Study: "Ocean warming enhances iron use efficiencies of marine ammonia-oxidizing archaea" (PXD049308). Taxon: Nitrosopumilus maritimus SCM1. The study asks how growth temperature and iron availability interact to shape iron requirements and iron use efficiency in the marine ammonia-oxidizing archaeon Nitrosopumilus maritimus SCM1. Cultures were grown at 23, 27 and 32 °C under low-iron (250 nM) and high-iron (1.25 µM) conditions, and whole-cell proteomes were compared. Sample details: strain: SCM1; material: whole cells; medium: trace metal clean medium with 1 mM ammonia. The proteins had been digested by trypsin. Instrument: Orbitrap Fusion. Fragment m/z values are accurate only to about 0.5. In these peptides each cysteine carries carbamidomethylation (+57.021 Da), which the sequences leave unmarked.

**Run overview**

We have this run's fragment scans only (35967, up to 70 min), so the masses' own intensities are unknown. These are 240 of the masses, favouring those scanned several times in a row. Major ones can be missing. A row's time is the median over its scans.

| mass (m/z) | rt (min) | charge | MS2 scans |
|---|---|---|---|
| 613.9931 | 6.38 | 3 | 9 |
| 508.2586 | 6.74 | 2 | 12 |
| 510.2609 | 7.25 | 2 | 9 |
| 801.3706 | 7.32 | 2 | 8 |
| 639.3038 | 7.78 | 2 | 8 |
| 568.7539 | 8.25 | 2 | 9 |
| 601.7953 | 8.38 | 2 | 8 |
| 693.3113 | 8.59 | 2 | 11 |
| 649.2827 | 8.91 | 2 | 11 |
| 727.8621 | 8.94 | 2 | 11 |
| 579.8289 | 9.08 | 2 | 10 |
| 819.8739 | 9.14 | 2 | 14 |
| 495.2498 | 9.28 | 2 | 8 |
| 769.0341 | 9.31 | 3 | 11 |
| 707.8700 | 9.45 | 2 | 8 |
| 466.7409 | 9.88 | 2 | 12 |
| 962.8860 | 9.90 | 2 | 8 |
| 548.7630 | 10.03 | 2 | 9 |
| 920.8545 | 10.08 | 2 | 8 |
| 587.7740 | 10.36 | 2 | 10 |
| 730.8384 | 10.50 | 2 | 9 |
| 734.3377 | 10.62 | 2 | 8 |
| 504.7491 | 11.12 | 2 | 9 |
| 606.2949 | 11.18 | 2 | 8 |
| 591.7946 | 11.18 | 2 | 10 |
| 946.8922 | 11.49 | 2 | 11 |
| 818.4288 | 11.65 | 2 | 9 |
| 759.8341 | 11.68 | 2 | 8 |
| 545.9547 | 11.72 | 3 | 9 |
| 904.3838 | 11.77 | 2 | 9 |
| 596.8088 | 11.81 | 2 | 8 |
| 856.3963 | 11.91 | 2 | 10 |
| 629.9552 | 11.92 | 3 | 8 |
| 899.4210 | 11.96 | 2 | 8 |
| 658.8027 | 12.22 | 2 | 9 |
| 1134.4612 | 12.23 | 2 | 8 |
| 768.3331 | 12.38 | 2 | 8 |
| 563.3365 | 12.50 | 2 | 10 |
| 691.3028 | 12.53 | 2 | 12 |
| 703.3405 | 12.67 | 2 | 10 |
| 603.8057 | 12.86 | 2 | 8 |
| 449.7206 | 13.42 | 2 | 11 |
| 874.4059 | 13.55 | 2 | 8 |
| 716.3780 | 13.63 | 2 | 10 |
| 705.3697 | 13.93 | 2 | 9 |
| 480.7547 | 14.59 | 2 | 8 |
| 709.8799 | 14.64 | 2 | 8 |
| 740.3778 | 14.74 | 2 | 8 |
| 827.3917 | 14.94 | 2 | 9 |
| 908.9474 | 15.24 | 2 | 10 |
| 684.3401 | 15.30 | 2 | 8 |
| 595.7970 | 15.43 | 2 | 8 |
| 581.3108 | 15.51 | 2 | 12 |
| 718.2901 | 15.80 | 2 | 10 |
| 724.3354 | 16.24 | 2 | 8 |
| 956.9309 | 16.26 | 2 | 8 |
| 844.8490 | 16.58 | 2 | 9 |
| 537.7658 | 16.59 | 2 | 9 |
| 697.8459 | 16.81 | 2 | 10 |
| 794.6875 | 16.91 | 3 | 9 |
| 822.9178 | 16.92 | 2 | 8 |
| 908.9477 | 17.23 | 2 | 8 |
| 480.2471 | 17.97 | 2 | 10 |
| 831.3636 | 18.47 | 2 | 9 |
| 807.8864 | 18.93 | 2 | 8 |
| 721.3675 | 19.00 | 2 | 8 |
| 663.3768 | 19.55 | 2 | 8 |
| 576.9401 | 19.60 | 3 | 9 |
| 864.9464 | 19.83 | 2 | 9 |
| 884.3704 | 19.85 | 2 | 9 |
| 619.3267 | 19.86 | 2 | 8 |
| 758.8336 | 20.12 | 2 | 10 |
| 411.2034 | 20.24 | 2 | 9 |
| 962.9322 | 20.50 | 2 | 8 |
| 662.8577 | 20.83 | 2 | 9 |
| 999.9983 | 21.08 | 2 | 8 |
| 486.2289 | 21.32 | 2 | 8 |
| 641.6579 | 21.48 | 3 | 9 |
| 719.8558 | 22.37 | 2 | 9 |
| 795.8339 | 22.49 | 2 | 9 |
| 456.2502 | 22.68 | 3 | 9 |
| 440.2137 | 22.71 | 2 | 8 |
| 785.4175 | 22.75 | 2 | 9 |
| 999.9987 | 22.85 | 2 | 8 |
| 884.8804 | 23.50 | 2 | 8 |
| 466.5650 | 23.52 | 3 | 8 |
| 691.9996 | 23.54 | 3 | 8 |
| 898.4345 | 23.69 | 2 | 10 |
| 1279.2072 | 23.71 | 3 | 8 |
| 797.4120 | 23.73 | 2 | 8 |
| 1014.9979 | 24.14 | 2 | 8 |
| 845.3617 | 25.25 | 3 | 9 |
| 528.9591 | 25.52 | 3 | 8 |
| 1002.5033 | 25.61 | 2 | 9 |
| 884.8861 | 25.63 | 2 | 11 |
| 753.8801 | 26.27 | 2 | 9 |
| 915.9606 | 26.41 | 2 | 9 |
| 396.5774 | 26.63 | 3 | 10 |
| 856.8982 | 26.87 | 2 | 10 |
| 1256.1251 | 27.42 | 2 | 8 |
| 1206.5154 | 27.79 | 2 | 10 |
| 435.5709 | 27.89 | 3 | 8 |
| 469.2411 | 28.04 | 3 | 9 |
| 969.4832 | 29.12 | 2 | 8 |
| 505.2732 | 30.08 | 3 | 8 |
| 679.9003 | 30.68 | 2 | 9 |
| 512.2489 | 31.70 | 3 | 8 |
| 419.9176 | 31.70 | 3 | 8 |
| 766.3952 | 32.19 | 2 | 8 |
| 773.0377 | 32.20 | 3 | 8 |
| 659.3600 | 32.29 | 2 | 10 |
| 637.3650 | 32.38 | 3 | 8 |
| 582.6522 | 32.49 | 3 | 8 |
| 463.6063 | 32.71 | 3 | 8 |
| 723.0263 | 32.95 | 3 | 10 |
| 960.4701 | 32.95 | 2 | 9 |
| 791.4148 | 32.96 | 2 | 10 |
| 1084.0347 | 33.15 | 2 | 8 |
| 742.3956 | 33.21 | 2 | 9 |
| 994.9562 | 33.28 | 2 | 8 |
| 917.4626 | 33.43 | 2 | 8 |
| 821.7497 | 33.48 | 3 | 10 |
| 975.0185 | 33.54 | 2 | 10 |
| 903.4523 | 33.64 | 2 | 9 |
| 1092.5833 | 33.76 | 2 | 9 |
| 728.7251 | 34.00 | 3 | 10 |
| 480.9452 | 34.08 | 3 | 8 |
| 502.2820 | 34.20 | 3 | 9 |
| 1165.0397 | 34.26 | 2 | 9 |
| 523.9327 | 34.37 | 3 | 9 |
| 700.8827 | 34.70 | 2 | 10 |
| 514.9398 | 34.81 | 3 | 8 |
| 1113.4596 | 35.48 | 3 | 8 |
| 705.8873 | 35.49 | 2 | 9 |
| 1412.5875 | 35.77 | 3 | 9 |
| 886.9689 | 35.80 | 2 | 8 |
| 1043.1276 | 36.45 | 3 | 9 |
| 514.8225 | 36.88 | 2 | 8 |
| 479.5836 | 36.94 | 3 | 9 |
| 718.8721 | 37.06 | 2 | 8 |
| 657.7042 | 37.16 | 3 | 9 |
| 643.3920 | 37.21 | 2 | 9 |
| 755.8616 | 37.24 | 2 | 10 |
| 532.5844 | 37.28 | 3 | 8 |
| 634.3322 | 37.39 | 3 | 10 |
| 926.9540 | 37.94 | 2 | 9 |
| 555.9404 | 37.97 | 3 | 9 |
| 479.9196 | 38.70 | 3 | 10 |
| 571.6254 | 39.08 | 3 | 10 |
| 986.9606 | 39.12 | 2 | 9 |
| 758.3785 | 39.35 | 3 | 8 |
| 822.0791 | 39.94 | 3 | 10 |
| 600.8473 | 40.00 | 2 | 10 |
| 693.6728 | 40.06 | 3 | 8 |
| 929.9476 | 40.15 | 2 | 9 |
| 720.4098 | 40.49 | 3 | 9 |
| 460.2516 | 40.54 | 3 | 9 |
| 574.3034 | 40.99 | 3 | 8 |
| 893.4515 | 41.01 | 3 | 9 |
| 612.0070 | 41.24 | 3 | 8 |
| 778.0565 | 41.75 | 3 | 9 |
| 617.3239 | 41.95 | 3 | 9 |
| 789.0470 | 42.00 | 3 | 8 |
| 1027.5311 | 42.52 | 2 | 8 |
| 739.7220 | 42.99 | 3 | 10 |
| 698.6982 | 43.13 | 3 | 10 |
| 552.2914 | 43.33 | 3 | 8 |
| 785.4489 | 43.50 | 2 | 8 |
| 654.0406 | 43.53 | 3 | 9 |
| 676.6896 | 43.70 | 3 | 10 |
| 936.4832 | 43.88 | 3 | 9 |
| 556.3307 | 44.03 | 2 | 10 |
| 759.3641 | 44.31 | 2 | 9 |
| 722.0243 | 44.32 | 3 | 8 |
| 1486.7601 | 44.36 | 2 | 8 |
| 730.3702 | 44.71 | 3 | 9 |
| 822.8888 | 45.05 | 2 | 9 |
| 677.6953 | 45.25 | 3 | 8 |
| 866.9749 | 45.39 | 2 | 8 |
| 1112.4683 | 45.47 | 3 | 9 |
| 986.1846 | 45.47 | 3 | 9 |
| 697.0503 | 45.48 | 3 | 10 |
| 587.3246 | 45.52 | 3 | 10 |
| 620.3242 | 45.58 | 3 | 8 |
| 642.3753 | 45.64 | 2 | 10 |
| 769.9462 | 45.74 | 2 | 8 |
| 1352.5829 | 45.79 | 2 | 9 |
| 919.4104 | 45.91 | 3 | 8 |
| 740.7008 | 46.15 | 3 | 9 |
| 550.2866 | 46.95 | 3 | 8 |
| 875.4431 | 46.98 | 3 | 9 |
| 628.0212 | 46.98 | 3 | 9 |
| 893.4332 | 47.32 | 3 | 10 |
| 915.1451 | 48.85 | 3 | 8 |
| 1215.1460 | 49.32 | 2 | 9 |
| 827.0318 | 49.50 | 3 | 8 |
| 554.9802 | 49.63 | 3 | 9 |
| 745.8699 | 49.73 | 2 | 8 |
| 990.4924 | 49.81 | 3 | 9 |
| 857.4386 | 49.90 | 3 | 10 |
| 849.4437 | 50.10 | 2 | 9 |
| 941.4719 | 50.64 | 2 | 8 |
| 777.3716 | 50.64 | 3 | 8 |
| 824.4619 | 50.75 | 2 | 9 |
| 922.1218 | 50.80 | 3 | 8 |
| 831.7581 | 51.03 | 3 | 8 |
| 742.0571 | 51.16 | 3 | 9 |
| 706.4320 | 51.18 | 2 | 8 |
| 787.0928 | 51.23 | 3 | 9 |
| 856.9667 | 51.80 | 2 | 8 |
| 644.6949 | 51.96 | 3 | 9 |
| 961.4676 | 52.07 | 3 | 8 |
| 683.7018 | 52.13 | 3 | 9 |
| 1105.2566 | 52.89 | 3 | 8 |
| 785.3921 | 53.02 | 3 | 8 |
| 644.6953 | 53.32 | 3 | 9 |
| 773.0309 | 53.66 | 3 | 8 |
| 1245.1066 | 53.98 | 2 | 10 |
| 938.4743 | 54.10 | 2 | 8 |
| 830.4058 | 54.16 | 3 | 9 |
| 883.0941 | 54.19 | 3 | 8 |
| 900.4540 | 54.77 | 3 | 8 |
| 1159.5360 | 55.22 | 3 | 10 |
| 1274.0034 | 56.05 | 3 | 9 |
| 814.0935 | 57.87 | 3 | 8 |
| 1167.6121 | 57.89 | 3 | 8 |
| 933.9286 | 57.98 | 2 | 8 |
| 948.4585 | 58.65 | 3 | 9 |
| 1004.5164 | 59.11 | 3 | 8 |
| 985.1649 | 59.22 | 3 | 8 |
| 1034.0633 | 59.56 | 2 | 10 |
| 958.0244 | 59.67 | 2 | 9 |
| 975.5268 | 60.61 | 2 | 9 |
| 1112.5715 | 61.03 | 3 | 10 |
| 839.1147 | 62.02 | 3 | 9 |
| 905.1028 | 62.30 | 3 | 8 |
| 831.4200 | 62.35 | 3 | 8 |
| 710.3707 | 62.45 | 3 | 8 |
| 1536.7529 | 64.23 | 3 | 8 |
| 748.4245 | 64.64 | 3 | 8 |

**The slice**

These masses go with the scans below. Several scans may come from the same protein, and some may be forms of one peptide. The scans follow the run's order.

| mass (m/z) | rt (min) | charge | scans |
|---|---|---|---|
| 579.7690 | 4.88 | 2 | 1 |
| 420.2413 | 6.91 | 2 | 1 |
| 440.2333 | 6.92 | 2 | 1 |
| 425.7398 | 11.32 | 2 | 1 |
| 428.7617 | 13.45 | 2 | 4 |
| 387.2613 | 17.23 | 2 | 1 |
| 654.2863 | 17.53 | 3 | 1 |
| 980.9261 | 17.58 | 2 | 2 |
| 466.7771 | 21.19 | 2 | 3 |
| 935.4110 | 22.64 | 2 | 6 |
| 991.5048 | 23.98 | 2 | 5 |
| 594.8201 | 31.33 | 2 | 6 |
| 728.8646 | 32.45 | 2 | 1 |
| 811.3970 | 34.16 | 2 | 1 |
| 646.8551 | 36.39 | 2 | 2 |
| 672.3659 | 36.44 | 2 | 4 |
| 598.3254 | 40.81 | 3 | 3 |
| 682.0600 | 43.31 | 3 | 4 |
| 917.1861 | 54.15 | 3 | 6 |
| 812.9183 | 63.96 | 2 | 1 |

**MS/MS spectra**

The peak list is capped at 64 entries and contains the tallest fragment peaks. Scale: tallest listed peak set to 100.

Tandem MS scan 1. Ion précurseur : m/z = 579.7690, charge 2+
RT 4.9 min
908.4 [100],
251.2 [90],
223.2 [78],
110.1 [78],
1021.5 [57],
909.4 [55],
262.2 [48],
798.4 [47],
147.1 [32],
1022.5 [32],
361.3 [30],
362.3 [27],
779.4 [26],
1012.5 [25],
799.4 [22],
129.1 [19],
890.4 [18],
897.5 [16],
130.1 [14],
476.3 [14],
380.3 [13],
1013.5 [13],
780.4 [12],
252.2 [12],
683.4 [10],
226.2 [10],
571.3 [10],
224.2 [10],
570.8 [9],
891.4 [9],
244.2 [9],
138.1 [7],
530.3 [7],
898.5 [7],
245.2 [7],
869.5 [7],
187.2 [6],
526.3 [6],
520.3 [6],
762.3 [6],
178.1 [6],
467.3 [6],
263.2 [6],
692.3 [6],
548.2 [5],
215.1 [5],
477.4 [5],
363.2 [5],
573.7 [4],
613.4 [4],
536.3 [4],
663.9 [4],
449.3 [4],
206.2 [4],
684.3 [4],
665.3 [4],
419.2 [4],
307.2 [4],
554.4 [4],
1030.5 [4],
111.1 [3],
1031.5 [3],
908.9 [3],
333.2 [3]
Fragment assignments: 147.1 y1; 262.2 y2; 361.3 y3; 476.3 y4; 692.3 y6; 779.4 y7; 908.4 y8; 1021.5 y9; 251.2 b2; 380.3 b3; 467.3 b4; 554.4 b5; 683.4 b6; 798.4 b7; 897.5 b8; 1012.5 b9; 129.1 y1-H2O; 244.2 y2-H2O; 762.3 y7-NH3; 890.4 y8-H2O; 449.3 b4-H2O; 536.3 b5-H2O; 665.3 b6-H2O; 223.2 a2; 526.3 a5; 869.5 a8; 570.8 p-H2O++; 477.4 y4 13C; 684.3 b6 13C; 799.4 b7 13C; 898.5 b8 13C; 1013.5 b9 13C; 1022.5 y9 13C
Match: HLESSEDVDK
P(correct): 0.99
From: SUF system FeS assembly protein, NifU family (Nmar_0498, A9A1A8)

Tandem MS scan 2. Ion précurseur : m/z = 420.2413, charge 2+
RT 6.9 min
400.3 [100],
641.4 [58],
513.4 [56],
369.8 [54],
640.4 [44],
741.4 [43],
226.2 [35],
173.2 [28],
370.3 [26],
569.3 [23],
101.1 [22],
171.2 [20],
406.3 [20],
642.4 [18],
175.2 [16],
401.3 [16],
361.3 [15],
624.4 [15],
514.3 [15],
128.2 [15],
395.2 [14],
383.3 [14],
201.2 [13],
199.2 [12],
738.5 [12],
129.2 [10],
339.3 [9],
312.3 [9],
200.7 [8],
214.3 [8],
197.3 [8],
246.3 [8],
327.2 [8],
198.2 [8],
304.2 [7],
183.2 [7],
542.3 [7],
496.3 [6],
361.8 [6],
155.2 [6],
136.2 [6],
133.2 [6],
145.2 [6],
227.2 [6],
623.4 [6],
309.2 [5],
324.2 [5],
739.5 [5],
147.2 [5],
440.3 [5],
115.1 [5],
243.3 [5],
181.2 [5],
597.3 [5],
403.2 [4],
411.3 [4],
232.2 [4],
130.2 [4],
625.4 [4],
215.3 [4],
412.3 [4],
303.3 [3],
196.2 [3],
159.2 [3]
Fragment assignments: 175.2 y1; 303.3 y2; 400.3 y3; 513.4 y4; 641.4 y5; 738.5 y6; 369.8 y6++; 199.2 b2; 327.2 b3; 440.3 b4; 383.3 y3-NH3; 623.4 y5-H2O; 624.4 y5-NH3; 181.2 b2-H2O; 309.2 b3-H2O; 171.2 a2; 411.3 p-H2O++; 401.3 y3 13C; 514.3 y4 13C; 625.4 y5-NH3 13C; 642.4 y5 13C; 739.5 y6 13C
Match: TPQIPQR
P(correct): 0.99
From: Phosphoribosylformylglycinamidine synthase subunit PurL (purL, A9A5G5)

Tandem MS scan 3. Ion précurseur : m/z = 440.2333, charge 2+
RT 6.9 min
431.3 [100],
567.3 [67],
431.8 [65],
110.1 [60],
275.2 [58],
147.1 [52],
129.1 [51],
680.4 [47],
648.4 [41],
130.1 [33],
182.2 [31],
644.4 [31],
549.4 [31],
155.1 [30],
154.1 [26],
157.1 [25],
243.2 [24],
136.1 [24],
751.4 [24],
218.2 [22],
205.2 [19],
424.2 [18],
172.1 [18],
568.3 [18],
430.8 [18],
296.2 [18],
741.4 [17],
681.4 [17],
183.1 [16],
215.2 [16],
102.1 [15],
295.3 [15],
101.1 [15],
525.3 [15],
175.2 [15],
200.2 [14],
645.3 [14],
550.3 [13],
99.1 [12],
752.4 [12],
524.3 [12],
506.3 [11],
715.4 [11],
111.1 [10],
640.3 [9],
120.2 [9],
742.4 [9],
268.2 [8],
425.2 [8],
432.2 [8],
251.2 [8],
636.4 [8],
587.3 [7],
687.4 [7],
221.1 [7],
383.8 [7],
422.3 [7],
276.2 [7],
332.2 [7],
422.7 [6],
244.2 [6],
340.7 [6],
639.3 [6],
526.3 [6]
Fragment assignments: 147.1 y1; 218.2 y2; 275.2 y3; 567.3 y5; 680.4 y6; 340.7 y6++; 751.4 y7; 200.2 b2; 129.1 y1-H2O; 182.2 b2-H2O; 295.3 b3-H2O; 296.2 b3-NH3; 424.2 b4-H2O; 587.3 b5-H2O; 715.4 b7-H2O; 101.1 a1; 172.1 a2; 431.3 p-H2O++; 136.1 imm(Y); 568.3 y5 13C; 681.4 y6 13C; 752.4 y7 13C
Match: QALEYGAK
P(correct): 0.99
From: phosphoribosylglycinamide formyltransferase 1 (Nmar_1114, A9A4N2)

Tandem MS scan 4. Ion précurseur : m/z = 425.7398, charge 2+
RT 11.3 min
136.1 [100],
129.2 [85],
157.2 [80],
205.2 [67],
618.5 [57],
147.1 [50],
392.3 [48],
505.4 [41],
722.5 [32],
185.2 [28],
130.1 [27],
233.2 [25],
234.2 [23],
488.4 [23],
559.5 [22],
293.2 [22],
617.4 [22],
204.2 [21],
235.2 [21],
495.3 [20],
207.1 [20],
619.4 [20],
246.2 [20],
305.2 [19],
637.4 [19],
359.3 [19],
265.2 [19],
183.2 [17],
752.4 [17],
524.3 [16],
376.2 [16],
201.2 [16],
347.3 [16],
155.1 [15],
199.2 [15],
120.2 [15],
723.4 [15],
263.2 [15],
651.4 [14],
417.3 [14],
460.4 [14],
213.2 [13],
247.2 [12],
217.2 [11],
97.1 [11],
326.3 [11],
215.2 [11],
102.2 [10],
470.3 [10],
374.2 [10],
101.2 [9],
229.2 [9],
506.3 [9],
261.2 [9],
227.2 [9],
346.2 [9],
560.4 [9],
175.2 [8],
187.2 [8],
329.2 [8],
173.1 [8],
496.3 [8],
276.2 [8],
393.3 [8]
Fragment assignments: 147.1 y1; 204.2 y2; 305.2 y3; 392.3 y4; 505.4 y5; 618.5 y6; 233.2 b2; 346.2 b3; 129.2 y1-H2O; 187.2 y2-NH3; 374.2 y4-H2O; 215.2 b2-H2O; 205.2 a2; 393.3 y4 13C; 506.3 y5 13C; 619.4 y6 13C
Match: TMIISTGK
P(correct): 0.99
From: Uncharacterized protein (Nmar_0290, A9A402)

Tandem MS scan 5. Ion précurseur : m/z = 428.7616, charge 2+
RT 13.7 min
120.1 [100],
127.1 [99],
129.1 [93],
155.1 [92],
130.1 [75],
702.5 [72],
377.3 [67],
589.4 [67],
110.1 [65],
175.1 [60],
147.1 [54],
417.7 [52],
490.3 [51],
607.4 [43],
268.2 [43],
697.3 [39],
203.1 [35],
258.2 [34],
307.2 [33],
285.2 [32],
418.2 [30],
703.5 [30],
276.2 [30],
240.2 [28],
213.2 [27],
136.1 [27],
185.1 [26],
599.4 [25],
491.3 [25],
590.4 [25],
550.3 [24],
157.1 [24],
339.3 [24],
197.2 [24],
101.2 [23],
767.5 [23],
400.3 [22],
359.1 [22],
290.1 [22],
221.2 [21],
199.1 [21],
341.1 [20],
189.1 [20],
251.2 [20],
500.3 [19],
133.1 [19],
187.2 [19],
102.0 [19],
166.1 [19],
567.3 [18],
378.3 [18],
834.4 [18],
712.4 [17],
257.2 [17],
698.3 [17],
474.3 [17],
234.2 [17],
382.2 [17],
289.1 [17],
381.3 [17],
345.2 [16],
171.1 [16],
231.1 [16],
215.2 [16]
Fragment assignments: 147.1 y1; 276.2 y2; 377.3 y3; 490.3 y4; 589.4 y5; 702.5 y6; 400.3 y7++; 155.1 b2; 268.2 b3; 129.1 y1-H2O; 127.1 a2; 240.2 a3; 339.3 a4; 378.3 y3 13C; 590.4 y5 13C; 703.5 y6 13C
Match: GPLVITEK
P(correct): 0.99
From: Phosphoribosylformylglycinamidine synthase subunit PurL (purL, A9A5G5)

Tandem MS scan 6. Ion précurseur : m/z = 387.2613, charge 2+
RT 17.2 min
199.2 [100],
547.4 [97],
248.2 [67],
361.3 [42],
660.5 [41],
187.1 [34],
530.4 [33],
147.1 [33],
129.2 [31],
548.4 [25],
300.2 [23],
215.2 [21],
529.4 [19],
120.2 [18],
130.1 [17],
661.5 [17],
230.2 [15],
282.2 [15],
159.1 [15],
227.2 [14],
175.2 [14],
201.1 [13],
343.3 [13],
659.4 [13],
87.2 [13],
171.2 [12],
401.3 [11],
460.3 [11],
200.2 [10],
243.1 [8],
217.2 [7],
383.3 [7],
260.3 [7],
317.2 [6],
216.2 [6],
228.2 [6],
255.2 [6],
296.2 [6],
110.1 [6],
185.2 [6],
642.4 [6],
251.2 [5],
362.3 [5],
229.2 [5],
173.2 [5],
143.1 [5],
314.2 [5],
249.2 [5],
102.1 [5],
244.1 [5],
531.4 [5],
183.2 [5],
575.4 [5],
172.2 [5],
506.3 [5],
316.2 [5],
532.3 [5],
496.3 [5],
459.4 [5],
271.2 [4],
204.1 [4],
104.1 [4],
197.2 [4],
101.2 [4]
Fragment assignments: 147.1 y1; 248.2 y2; 361.3 y3; 460.3 y4; 547.4 y5; 660.5 y6; 227.2 b2; 314.2 b3; 129.2 y1-H2O; 230.2 y2-H2O; 343.3 y3-H2O; 529.4 y5-H2O; 530.4 y5-NH3; 642.4 y6-H2O; 296.2 b3-H2O; 199.2 a2; 362.3 y3 13C; 531.4 y5-NH3 13C; 548.4 y5 13C; 661.5 y6 13C
Match: IISVLTK
P(correct): 0.99
From: phosphoribosylglycinamide formyltransferase 1 (Nmar_1114, A9A4N2)

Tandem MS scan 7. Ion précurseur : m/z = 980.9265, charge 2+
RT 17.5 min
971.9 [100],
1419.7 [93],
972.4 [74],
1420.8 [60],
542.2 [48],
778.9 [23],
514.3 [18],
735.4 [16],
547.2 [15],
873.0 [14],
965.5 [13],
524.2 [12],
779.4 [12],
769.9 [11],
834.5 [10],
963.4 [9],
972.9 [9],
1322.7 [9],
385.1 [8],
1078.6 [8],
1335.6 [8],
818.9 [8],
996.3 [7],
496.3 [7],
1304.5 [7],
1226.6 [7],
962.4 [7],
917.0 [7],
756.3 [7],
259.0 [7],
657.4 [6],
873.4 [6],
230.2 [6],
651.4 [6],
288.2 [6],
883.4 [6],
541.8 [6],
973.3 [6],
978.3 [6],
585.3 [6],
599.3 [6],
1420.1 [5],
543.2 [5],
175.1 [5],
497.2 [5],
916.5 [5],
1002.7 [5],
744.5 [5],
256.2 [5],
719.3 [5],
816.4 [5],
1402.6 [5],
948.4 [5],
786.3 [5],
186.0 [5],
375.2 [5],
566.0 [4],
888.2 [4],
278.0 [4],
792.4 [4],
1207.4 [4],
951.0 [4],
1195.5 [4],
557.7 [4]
Fragment assignments: 175.1 y1; 735.4 y6; 834.5 y7; 965.5 y8; 1078.6 y9; 1322.7 y11; 1419.7 y12; 778.9 y13++; 873.0 y15++; 916.5 y16++; 542.2 b5; 883.4 b8; 996.3 b9; 1226.6 b11; 816.4 y7-H2O; 948.4 y8-NH3; 1304.5 y11-H2O; 1402.6 y12-NH3; 769.9 y13-H2O++; 256.2 b3-H2O; 524.2 b5-H2O; 978.3 b9-H2O; 514.3 a5; 971.9 p-H2O++; 543.2 b5 13C
Match: ESGMHPDEIMVSESQER
P(correct): 0.99
From: Phosphoribosylformylglycinamidine synthase subunit PurL (purL, A9A5G5)

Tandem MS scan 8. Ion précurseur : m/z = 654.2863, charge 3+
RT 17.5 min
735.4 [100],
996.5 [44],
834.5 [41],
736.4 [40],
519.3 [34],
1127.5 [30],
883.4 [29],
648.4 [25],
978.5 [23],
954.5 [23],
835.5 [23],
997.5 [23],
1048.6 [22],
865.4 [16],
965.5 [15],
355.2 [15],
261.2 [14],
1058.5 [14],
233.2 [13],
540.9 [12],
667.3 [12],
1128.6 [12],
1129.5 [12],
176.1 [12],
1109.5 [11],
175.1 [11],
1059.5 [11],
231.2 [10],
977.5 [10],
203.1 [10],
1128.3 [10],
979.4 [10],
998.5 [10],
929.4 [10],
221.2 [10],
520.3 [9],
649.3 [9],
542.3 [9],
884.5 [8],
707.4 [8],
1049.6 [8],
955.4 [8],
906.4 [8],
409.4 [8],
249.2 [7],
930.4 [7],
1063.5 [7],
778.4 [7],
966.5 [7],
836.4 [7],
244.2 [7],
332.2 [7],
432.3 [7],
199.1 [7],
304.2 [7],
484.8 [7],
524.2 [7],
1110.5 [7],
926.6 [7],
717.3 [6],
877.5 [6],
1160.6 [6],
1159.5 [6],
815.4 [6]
The same neutral mass as scan 7, in a different charge state and at about the same time. Shared peaks include scan 7's b5, b8, b9, y1, y6, y7 and y8.
Fragment assignments: 175.1 y1; 304.2 y2; 432.3 y3; 519.3 y4; 648.4 y5; 735.4 y6; 834.5 y7; 965.5 y8; 203.1 b4++; 542.3 b5; 883.4 b8; 996.5 b9; 1127.5 b10; 717.3 y6-H2O; 199.1 b2-H2O; 524.2 b5-H2O; 865.4 b8-H2O; 978.5 b9-H2O; 1109.5 b10-H2O; 520.3 y4 13C; 649.3 y5 13C; 736.4 y6 13C; 835.5 y7 13C; 884.5 b8 13C; 966.5 y8 13C; 979.4 b9-H2O 13C; 997.5 b9 13C; 1110.5 b10-H2O 13C
Match: ESGMHPDEIMVSESQER
P(correct): 0.99
From: Phosphoribosylformylglycinamidine synthase subunit PurL (purL, A9A5G5)

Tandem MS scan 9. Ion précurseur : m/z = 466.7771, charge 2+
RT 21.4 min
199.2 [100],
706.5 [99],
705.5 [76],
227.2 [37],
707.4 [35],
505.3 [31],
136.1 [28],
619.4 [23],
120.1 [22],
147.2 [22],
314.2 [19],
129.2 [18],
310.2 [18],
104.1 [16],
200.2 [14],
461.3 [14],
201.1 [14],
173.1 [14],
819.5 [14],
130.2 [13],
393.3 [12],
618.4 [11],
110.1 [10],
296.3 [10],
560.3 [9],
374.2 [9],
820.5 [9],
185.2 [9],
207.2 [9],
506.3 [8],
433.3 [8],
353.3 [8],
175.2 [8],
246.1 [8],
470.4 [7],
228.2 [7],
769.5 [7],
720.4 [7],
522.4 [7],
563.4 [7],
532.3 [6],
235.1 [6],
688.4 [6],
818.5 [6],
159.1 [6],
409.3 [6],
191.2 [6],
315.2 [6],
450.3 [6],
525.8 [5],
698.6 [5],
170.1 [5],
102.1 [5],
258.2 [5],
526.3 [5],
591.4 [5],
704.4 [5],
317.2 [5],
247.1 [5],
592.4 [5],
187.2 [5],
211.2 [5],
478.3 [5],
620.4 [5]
Fragment assignments: 147.2 y1; 246.1 y2; 393.3 y3; 619.4 y5; 310.2 y5++; 706.5 y6; 819.5 y7; 227.2 b2; 314.2 b3; 129.2 y1-H2O; 505.3 y4-NH3; 688.4 y6-H2O; 296.3 b3-H2O; 199.2 a2; 120.1 imm(F); 506.3 y4-NH3 13C; 620.4 y5 13C; 707.4 y6 13C; 820.5 y7 13C
Match: IISPEFVK
P(correct): 0.99
From: phosphoribosylglycinamide formyltransferase 1 (Nmar_1114, A9A4N2)

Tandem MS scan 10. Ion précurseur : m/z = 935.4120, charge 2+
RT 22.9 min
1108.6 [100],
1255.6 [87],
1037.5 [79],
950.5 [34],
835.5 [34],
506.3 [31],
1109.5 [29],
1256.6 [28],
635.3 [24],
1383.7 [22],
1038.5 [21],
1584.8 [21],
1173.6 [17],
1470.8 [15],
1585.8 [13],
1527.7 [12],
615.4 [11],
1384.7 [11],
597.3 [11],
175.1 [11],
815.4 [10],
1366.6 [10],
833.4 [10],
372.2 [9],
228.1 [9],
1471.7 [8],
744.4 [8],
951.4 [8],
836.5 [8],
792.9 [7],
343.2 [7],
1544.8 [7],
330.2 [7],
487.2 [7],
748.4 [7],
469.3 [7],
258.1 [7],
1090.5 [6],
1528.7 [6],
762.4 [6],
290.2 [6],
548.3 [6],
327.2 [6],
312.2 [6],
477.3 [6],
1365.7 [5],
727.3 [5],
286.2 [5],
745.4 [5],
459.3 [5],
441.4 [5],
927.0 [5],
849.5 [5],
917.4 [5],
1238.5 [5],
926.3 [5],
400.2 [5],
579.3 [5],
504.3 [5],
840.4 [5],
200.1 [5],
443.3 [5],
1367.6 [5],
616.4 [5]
Fragment assignments: 175.1 y1; 290.2 y2; 506.3 y4; 635.3 y5; 748.4 y6; 835.5 y7; 950.5 y8; 1037.5 y9; 1108.6 y10; 1255.6 y11; 1383.7 y12; 1470.8 y13; 1527.7 y14; 1584.8 y15; 792.9 y15++; 849.5 y16++; 286.2 b3; 343.2 b4; 400.2 b5; 487.2 b6; 615.4 b7; 762.4 b8; 833.4 b9; 1090.5 y10-H2O; 1238.5 y11-NH3; 1365.7 y12-H2O; 1366.6 y12-NH3; 469.3 b6-H2O; 597.3 b7-H2O; 744.4 b8-H2O; 815.4 b9-H2O; 258.1 a3; 372.2 a5; 459.3 a6; 616.4 b7 13C; 836.5 y7 13C; 951.4 y8 13C; 1038.5 y9 13C; 1109.5 y10 13C; 1256.6 y11 13C; 1367.6 y12-NH3 13C; 1384.7 y12 13C; 1471.7 y13 13C; 1528.7 y14 13C; 1585.8 y15 13C
Match: DGIGGSQFASDSLESEDR
P(correct): 0.99
From: Phosphoribosylformylglycinamidine synthase subunit PurL (purL, A9A5G5)

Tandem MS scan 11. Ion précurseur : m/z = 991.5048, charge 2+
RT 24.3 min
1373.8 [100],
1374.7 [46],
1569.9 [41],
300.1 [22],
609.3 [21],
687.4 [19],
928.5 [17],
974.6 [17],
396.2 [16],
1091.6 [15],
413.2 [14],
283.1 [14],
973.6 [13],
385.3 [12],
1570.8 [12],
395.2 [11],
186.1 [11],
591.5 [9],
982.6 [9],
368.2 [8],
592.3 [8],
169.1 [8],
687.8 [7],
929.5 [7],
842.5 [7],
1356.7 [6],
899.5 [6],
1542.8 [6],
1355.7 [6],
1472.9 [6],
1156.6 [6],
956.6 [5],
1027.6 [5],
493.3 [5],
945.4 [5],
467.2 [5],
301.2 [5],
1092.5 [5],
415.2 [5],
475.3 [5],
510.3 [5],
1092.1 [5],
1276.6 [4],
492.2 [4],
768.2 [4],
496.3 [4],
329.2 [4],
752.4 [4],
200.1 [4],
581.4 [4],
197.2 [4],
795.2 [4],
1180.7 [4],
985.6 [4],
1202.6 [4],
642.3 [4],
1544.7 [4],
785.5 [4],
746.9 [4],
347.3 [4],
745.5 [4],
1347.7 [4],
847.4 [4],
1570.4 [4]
Fragment assignments: 347.3 y3; 475.3 y4; 928.5 y8; 1091.6 y9; 1276.6 y11; 1373.8 y12; 687.4 y12++; 1472.9 y13; 1569.9 y14; 785.5 y14++; 186.1 b2; 300.1 b3; 413.2 b4; 510.3 b5; 609.3 b6; 200.1 y2-H2O; 329.2 y3-H2O; 1202.6 y10-NH3; 1355.7 y12-H2O; 1356.7 y12-NH3; 169.1 b2-NH3; 283.1 b3-NH3; 395.2 b4-H2O; 396.2 b4-NH3; 492.2 b5-H2O; 493.3 b5-NH3; 591.5 b6-H2O; 745.5 b8-H2O; 385.3 a4; 581.4 a6; 982.6 p-H2O++; 929.5 y8 13C; 1374.7 y12 13C
Match: QGNLPVPGQYPENLQEAK
P(correct): 0.99
From: Uncharacterized protein (Nmar_0290, A9A402)

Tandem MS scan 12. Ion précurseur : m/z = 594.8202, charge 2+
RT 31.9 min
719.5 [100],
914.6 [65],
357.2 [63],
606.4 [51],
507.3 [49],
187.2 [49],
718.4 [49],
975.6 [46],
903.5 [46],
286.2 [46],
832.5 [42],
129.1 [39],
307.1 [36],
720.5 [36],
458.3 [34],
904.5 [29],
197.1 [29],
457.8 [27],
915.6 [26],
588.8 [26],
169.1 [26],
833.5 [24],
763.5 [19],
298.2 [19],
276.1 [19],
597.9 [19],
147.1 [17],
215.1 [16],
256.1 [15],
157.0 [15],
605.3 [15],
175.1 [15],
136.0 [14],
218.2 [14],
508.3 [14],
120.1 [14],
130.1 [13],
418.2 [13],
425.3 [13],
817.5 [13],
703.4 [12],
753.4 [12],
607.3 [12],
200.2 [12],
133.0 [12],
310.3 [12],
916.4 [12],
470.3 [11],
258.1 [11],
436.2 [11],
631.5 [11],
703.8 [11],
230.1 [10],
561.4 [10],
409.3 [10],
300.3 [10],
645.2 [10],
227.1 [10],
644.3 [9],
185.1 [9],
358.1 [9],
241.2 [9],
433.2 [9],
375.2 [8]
Fragment assignments: 147.1 y1; 307.1 y2; 436.2 y3; 507.3 y4; 606.4 y5; 719.5 y6; 832.5 y7; 903.5 y8; 286.2 b3; 357.2 b4; 470.3 b5; 753.4 b8; 129.1 y1-H2O; 418.2 y3-H2O; 258.1 a3; 358.1 b4 13C; 508.3 y4 13C; 607.3 y5 13C; 720.5 y6 13C; 833.5 y7 13C; 904.5 y8 13C
Match: DGLAILVAECK
P(correct): 0.99
From: Uncharacterized protein (Nmar_0290, A9A402)

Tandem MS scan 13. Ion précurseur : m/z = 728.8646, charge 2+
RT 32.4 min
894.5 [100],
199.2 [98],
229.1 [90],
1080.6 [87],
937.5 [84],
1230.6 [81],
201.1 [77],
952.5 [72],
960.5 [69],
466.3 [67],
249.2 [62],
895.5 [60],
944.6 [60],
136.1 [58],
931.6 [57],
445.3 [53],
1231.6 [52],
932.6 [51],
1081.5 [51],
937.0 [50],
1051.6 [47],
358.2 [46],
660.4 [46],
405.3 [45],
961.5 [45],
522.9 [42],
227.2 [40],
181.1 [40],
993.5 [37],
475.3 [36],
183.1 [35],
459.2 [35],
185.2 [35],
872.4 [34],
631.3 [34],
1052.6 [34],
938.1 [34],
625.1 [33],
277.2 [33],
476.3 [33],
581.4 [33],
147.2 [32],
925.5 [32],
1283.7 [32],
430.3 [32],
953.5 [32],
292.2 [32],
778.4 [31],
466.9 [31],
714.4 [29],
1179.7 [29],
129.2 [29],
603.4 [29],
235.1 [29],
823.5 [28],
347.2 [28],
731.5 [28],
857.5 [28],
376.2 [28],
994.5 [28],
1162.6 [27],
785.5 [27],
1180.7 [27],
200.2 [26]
Fragment assignments: 147.2 y1; 475.3 y4; 603.4 y5; 731.5 y6; 894.5 y7; 993.5 y8; 1080.6 y9; 229.1 b2; 376.2 b3; 129.2 y1-H2O; 714.4 y6-NH3; 358.2 b3-H2O; 445.3 b4-H2O; 201.1 a2; 136.1 imm(Y); 895.5 y7 13C; 994.5 y8 13C; 1081.5 y9 13C
Match: DLFSVYQQNVDK isolated at M+1
P(correct): 0.90

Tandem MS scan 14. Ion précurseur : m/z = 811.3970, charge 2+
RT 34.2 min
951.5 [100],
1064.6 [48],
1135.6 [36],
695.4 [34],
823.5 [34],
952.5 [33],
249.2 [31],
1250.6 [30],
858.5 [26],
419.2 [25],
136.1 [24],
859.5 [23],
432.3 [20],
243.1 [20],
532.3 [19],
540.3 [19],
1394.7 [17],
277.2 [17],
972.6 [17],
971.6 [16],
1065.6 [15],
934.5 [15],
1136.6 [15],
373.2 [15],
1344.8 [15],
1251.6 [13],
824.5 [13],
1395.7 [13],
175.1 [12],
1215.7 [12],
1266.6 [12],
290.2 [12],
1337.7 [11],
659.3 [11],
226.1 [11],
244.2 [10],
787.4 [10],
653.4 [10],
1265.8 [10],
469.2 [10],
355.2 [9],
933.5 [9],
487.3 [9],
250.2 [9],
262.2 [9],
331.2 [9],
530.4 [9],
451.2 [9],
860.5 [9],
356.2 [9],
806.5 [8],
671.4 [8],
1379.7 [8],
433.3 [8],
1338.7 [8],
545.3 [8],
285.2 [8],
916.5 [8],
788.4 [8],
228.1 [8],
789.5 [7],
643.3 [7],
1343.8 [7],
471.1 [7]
Fragment assignments: 175.1 y1; 290.2 y2; 419.2 y3; 532.3 y4; 695.4 y5; 823.5 y6; 951.5 y7; 1064.6 y8; 1135.6 y9; 1250.6 y10; 1337.7 y11; 1394.7 y12; 228.1 b3; 285.2 b4; 487.3 b6; 671.4 b8; 806.5 y6-NH3; 933.5 y7-H2O; 934.5 y7-NH3; 469.2 b6-H2O; 540.3 b7-H2O; 653.4 b8-H2O; 643.3 a8; 136.1 imm(Y); 824.5 y6 13C; 952.5 y7 13C; 1065.6 y8 13C; 1136.6 y9 13C; 1251.6 y10 13C; 1338.7 y11 13C; 1395.7 y12 13C
Match: GGLGSDAIQQYIEDR
P(correct): 0.99
From: Uncharacterized protein (Nmar_0290, A9A402)

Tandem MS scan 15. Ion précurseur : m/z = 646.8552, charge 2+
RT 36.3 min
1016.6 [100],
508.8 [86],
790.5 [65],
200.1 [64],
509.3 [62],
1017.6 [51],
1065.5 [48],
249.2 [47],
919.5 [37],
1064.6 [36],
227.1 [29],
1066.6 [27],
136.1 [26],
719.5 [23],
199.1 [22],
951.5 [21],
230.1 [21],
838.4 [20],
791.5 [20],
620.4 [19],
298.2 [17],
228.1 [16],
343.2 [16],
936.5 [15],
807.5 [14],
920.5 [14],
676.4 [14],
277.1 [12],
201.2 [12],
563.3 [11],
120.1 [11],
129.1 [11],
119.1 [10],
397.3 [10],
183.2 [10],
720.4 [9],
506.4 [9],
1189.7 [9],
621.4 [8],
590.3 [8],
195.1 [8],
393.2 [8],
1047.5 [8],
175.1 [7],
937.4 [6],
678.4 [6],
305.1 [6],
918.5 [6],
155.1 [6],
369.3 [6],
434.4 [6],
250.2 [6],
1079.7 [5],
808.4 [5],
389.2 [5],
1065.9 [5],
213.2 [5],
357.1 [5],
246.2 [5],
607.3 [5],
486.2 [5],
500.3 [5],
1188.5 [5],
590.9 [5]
Fragment assignments: 175.1 y1; 246.2 y2; 393.2 y3; 506.4 y4; 620.4 y5; 719.5 y6; 790.5 y7; 919.5 y8; 1016.6 y9; 508.8 y9++; 590.3 y10++; 277.1 b2; 1047.5 b9; 486.2 b4-NH3; 249.2 a2; 120.1 imm(F); 136.1 imm(Y); 621.4 y5 13C; 720.4 y6 13C; 791.5 y7 13C; 920.5 y8 13C; 1017.6 y9 13C
Match: IYPEAVNLFAR
P(correct): 0.99
From: phosphoribosylglycinamide formyltransferase 1 (Nmar_1114, A9A4N2)

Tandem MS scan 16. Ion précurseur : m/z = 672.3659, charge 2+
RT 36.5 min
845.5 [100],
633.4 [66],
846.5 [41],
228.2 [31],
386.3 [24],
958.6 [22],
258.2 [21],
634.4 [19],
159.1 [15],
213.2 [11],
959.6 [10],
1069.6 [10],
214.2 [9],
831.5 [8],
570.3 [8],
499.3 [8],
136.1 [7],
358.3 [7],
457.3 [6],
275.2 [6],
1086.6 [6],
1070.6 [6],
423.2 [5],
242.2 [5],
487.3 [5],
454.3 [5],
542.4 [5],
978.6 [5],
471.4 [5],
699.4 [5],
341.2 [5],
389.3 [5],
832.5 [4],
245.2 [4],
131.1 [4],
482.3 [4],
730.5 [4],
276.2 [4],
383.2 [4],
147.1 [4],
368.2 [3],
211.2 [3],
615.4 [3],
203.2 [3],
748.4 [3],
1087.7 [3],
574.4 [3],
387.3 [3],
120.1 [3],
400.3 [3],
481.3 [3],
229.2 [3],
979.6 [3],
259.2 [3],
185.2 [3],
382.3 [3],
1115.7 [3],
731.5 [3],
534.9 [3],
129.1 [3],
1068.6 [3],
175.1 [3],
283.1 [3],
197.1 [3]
Fragment assignments: 147.1 y1; 276.2 y2; 389.3 y3; 633.4 y5; 748.4 y6; 845.5 y7; 423.2 y7++; 958.6 y8; 1086.6 y9; 159.1 b2; 258.2 b3; 386.3 b4; 499.3 b5; 129.1 y1-H2O; 615.4 y5-H2O; 730.5 y6-H2O; 1069.6 y9-NH3; 368.2 b4-H2O; 481.3 b5-H2O; 482.3 b5-NH3; 131.1 a2; 358.3 a4; 471.4 a5; 120.1 imm(F); 387.3 b4 13C; 634.4 y5 13C; 846.5 y7 13C; 959.6 y8 13C; 1070.6 y9-NH3 13C; 1087.7 y9 13C
Match: SAVQIPDPFIEK
P(correct): 0.99
From: Phosphoribosylformylglycinamidine synthase subunit PurL (purL, A9A5G5)

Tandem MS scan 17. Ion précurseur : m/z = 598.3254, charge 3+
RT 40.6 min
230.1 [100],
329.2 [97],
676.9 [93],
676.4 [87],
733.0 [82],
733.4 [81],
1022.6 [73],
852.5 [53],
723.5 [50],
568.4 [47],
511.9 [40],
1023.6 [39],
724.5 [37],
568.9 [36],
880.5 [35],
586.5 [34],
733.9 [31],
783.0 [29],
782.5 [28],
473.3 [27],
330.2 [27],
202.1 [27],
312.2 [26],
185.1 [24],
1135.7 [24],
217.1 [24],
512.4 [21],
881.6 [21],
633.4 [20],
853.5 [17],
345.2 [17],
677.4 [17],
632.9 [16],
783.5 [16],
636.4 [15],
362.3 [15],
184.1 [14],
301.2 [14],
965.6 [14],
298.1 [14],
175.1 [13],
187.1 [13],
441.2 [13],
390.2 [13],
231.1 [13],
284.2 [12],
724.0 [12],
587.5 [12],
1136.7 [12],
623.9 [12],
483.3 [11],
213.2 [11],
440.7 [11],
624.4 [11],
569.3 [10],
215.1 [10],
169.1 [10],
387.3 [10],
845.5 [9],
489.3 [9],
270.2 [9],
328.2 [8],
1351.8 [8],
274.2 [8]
Fragment assignments: 175.1 y1; 274.2 y2; 345.2 y3; 473.3 y4; 586.5 y5; 723.5 y6; 362.3 y6++; 852.5 y7; 965.6 y8; 483.3 y8++; 1022.6 y9; 511.9 y9++; 1135.7 y10; 632.9 y11++; 1351.8 y12; 676.4 y12++; 733.0 y13++; 489.3 y13+++; 782.5 y14++; 230.1 b2; 329.2 b3; 328.2 y3-NH3; 623.9 y11-H2O++; 724.0 y13-H2O++; 312.2 b3-NH3; 202.1 a2; 301.2 a3; 568.4 y10++ or y5-H2O; 587.5 y5 13C; 853.5 y7 13C; 1023.6 y9 13C; 1136.7 y10 13C
Match: NDVLSELGLEHLQAVR
P(correct): 0.99
From: SUF system FeS assembly protein, NifU family (Nmar_0498, A9A1A8)

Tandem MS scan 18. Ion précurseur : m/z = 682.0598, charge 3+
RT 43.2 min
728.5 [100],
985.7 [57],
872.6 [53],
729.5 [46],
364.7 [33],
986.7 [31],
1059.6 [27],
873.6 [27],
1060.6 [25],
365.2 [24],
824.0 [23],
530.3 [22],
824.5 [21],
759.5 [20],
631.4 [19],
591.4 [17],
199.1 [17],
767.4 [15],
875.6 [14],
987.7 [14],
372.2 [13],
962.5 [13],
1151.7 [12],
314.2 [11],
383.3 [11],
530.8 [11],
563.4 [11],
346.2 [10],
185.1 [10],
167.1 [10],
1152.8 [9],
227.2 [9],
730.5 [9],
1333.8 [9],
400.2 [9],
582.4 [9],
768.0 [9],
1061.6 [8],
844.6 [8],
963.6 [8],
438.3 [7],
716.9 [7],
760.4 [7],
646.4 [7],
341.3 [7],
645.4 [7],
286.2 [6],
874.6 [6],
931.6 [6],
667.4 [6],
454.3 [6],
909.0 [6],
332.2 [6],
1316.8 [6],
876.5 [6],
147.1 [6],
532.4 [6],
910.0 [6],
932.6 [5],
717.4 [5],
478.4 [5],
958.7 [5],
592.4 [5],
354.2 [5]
Fragment assignments: 147.1 y1; 346.2 y3; 631.4 y6; 728.5 y7; 364.7 y7++; 875.6 y8; 438.3 y8++; 962.5 y9; 1059.6 y10; 530.3 y10++; 227.2 b2; 341.3 b3; 454.3 b4; 591.4 b5; 759.5 b7; 872.6 b8; 985.7 b9; 1316.8 b12; 1151.7 b11-H2O; 199.1 a2; 563.4 a5; 844.6 a8; 592.4 b5 13C; 729.5 y7 13C; 760.4 b7 13C; 873.6 b8 13C; 963.6 y9 13C; 986.7 b9 13C; 1152.8 b11-H2O 13C
Match: IINIHPALLPSFPGLDAQK
P(correct): 0.99
From: phosphoribosylglycinamide formyltransferase 1 (Nmar_1114, A9A4N2)

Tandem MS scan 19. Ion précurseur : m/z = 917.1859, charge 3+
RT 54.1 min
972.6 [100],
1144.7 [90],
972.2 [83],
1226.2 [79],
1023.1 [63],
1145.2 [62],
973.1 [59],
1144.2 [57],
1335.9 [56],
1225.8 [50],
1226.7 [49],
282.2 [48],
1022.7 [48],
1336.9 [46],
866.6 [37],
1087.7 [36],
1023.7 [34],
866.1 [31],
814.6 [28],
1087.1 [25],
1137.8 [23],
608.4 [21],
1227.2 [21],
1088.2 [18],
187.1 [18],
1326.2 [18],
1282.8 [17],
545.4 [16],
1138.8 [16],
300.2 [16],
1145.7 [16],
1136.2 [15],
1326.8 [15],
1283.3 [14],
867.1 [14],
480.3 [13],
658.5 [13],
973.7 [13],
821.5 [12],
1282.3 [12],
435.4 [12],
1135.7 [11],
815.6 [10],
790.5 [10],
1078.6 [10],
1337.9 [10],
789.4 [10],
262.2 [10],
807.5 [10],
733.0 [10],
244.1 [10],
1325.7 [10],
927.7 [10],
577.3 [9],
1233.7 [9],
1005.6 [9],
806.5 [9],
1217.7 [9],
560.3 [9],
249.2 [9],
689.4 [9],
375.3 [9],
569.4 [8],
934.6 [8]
Fragment assignments: 262.2 y2; 375.3 y3; 545.4 y5; 658.5 y6; 814.6 y8; 927.7 y9; 1137.8 y11; 569.4 y11++; 1335.9 y13; 866.1 y17++; 972.2 y19++; 1022.7 y20++; 1087.1 y21++; 1144.2 y22++; 1225.8 y23++; 1282.3 y24++; 1325.7 y25++; 187.1 b2; 300.2 b3; 577.3 b5; 807.5 b7; 244.1 y2-H2O; 282.2 b3-H2O; 560.3 b5-NH3; 689.4 b6-NH3; 790.5 b7-NH3; 789.4 b7-H2O or y15++; 815.6 y8 13C; 1138.8 y11 13C; 1336.9 y13 13C
Match: VSLYNETPDGPIKPTPLIGVLGLIDK
P(correct): 0.99
From: Phosphoribosylformylglycinamidine synthase subunit PurL (purL, A9A5G5)

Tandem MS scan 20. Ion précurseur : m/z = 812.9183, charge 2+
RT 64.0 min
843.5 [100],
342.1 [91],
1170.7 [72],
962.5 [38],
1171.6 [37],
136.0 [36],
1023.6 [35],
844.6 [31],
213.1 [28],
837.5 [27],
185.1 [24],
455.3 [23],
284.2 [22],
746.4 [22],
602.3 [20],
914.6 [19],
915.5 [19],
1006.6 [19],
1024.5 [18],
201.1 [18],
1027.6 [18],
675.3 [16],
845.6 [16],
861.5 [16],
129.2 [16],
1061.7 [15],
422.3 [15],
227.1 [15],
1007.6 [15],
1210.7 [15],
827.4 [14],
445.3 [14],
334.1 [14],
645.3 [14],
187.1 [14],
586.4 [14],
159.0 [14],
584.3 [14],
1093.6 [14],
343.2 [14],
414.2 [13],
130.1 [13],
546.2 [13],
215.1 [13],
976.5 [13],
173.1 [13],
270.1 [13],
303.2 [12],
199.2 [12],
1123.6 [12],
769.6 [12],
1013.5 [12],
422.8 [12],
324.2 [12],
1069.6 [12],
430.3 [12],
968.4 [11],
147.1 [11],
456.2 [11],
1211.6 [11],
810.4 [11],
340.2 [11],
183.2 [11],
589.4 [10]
Fragment assignments: 147.1 y1; 589.4 y5; 837.5 y7; 1023.6 y8; 1170.7 y9; 213.1 b2; 342.1 b3; 455.3 b4; 602.3 b5; 129.2 y1-H2O; 1006.6 y8-NH3; 324.2 b3-H2O; 584.3 b5-H2O; 185.1 a2; 159.0 imm(W); 1007.6 y8-NH3 13C; 1024.5 y8 13C; 1171.6 y9 13C
Match: DPEIFWTFLESLK
P(correct): 0.99
From: Phosphoribosylformylglycinamidine synthase subunit PurL (purL, A9A5G5)

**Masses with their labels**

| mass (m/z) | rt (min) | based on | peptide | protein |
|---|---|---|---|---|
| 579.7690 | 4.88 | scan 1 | HLESSEDVDK | SUF system FeS assembly protein, NifU family (A9A1A8) |
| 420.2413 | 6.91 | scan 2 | TPQIPQR | purL |
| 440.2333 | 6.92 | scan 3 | QALEYGAK | phosphoribosylglycinamide formyltransferase 1 (A9A4N2) |
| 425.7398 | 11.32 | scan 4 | TMIISTGK | Uncharacterized protein (A9A402) |
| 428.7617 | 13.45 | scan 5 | GPLVITEK | purL |
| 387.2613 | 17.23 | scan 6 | IISVLTK | phosphoribosylglycinamide formyltransferase 1 (A9A4N2) |
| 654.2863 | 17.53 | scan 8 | ESGMHPDEIMVSESQER | purL |
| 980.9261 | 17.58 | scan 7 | ESGMHPDEIMVSESQER | purL |
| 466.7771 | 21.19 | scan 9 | IISPEFVK | phosphoribosylglycinamide formyltransferase 1 (A9A4N2) |
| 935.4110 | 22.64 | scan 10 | DGIGGSQFASDSLESEDR | purL |
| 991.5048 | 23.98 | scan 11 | QGNLPVPGQYPENLQEAK | Uncharacterized protein (A9A402) |
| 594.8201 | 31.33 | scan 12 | DGLAILVAECK | Uncharacterized protein (A9A402) |
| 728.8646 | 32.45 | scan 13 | DLFSVYQQNVDK isolated at M+1 | - |
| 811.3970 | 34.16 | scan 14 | GGLGSDAIQQYIEDR | Uncharacterized protein (A9A402) |
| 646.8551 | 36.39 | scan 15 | IYPEAVNLFAR | phosphoribosylglycinamide formyltransferase 1 (A9A4N2) |
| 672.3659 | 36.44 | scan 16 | SAVQIPDPFIEK | purL |
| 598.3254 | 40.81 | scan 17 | NDVLSELGLEHLQAVR | SUF system FeS assembly protein, NifU family (A9A1A8) |
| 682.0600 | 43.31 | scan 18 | IINIHPALLPSFPGLDAQK | phosphoribosylglycinamide formyltransferase 1 (A9A4N2) |
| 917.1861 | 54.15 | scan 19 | VSLYNETPDGPIKPTPLIGVLGLIDK | purL |
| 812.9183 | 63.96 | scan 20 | DPEIFWTFLESLK | purL |

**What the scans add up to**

- Scans 1 and 17: 2 peptides of SUF system FeS assembly protein, NifU family (Nmar_0498, A9A1A8). These scans cover residues 92-107 and 129-138 of its 147 residues.
- Scans 2, 5, 7, 8, 10, 16, 19 and 20: 7 peptides of Phosphoribosylformylglycinamidine synthase subunit PurL (purL, A9A5G5). These scans cover residues 51-58, 201-230, 282-298, 483-495 and 513-545 of its 721 residues.
- Scans 3, 6, 9, 15 and 18: 5 peptides of phosphoribosylglycinamide formyltransferase 1 (Nmar_1114, A9A4N2). These scans cover residues 59-65, 83-90, 96-122 and 168-178 of its 191 residues.
- Scans 4, 11, 12 and 14: 4 peptides of Uncharacterized protein (Nmar_0290, A9A402). These scans cover residues 154-171, 222-229 and 253-278 of its 360 residues.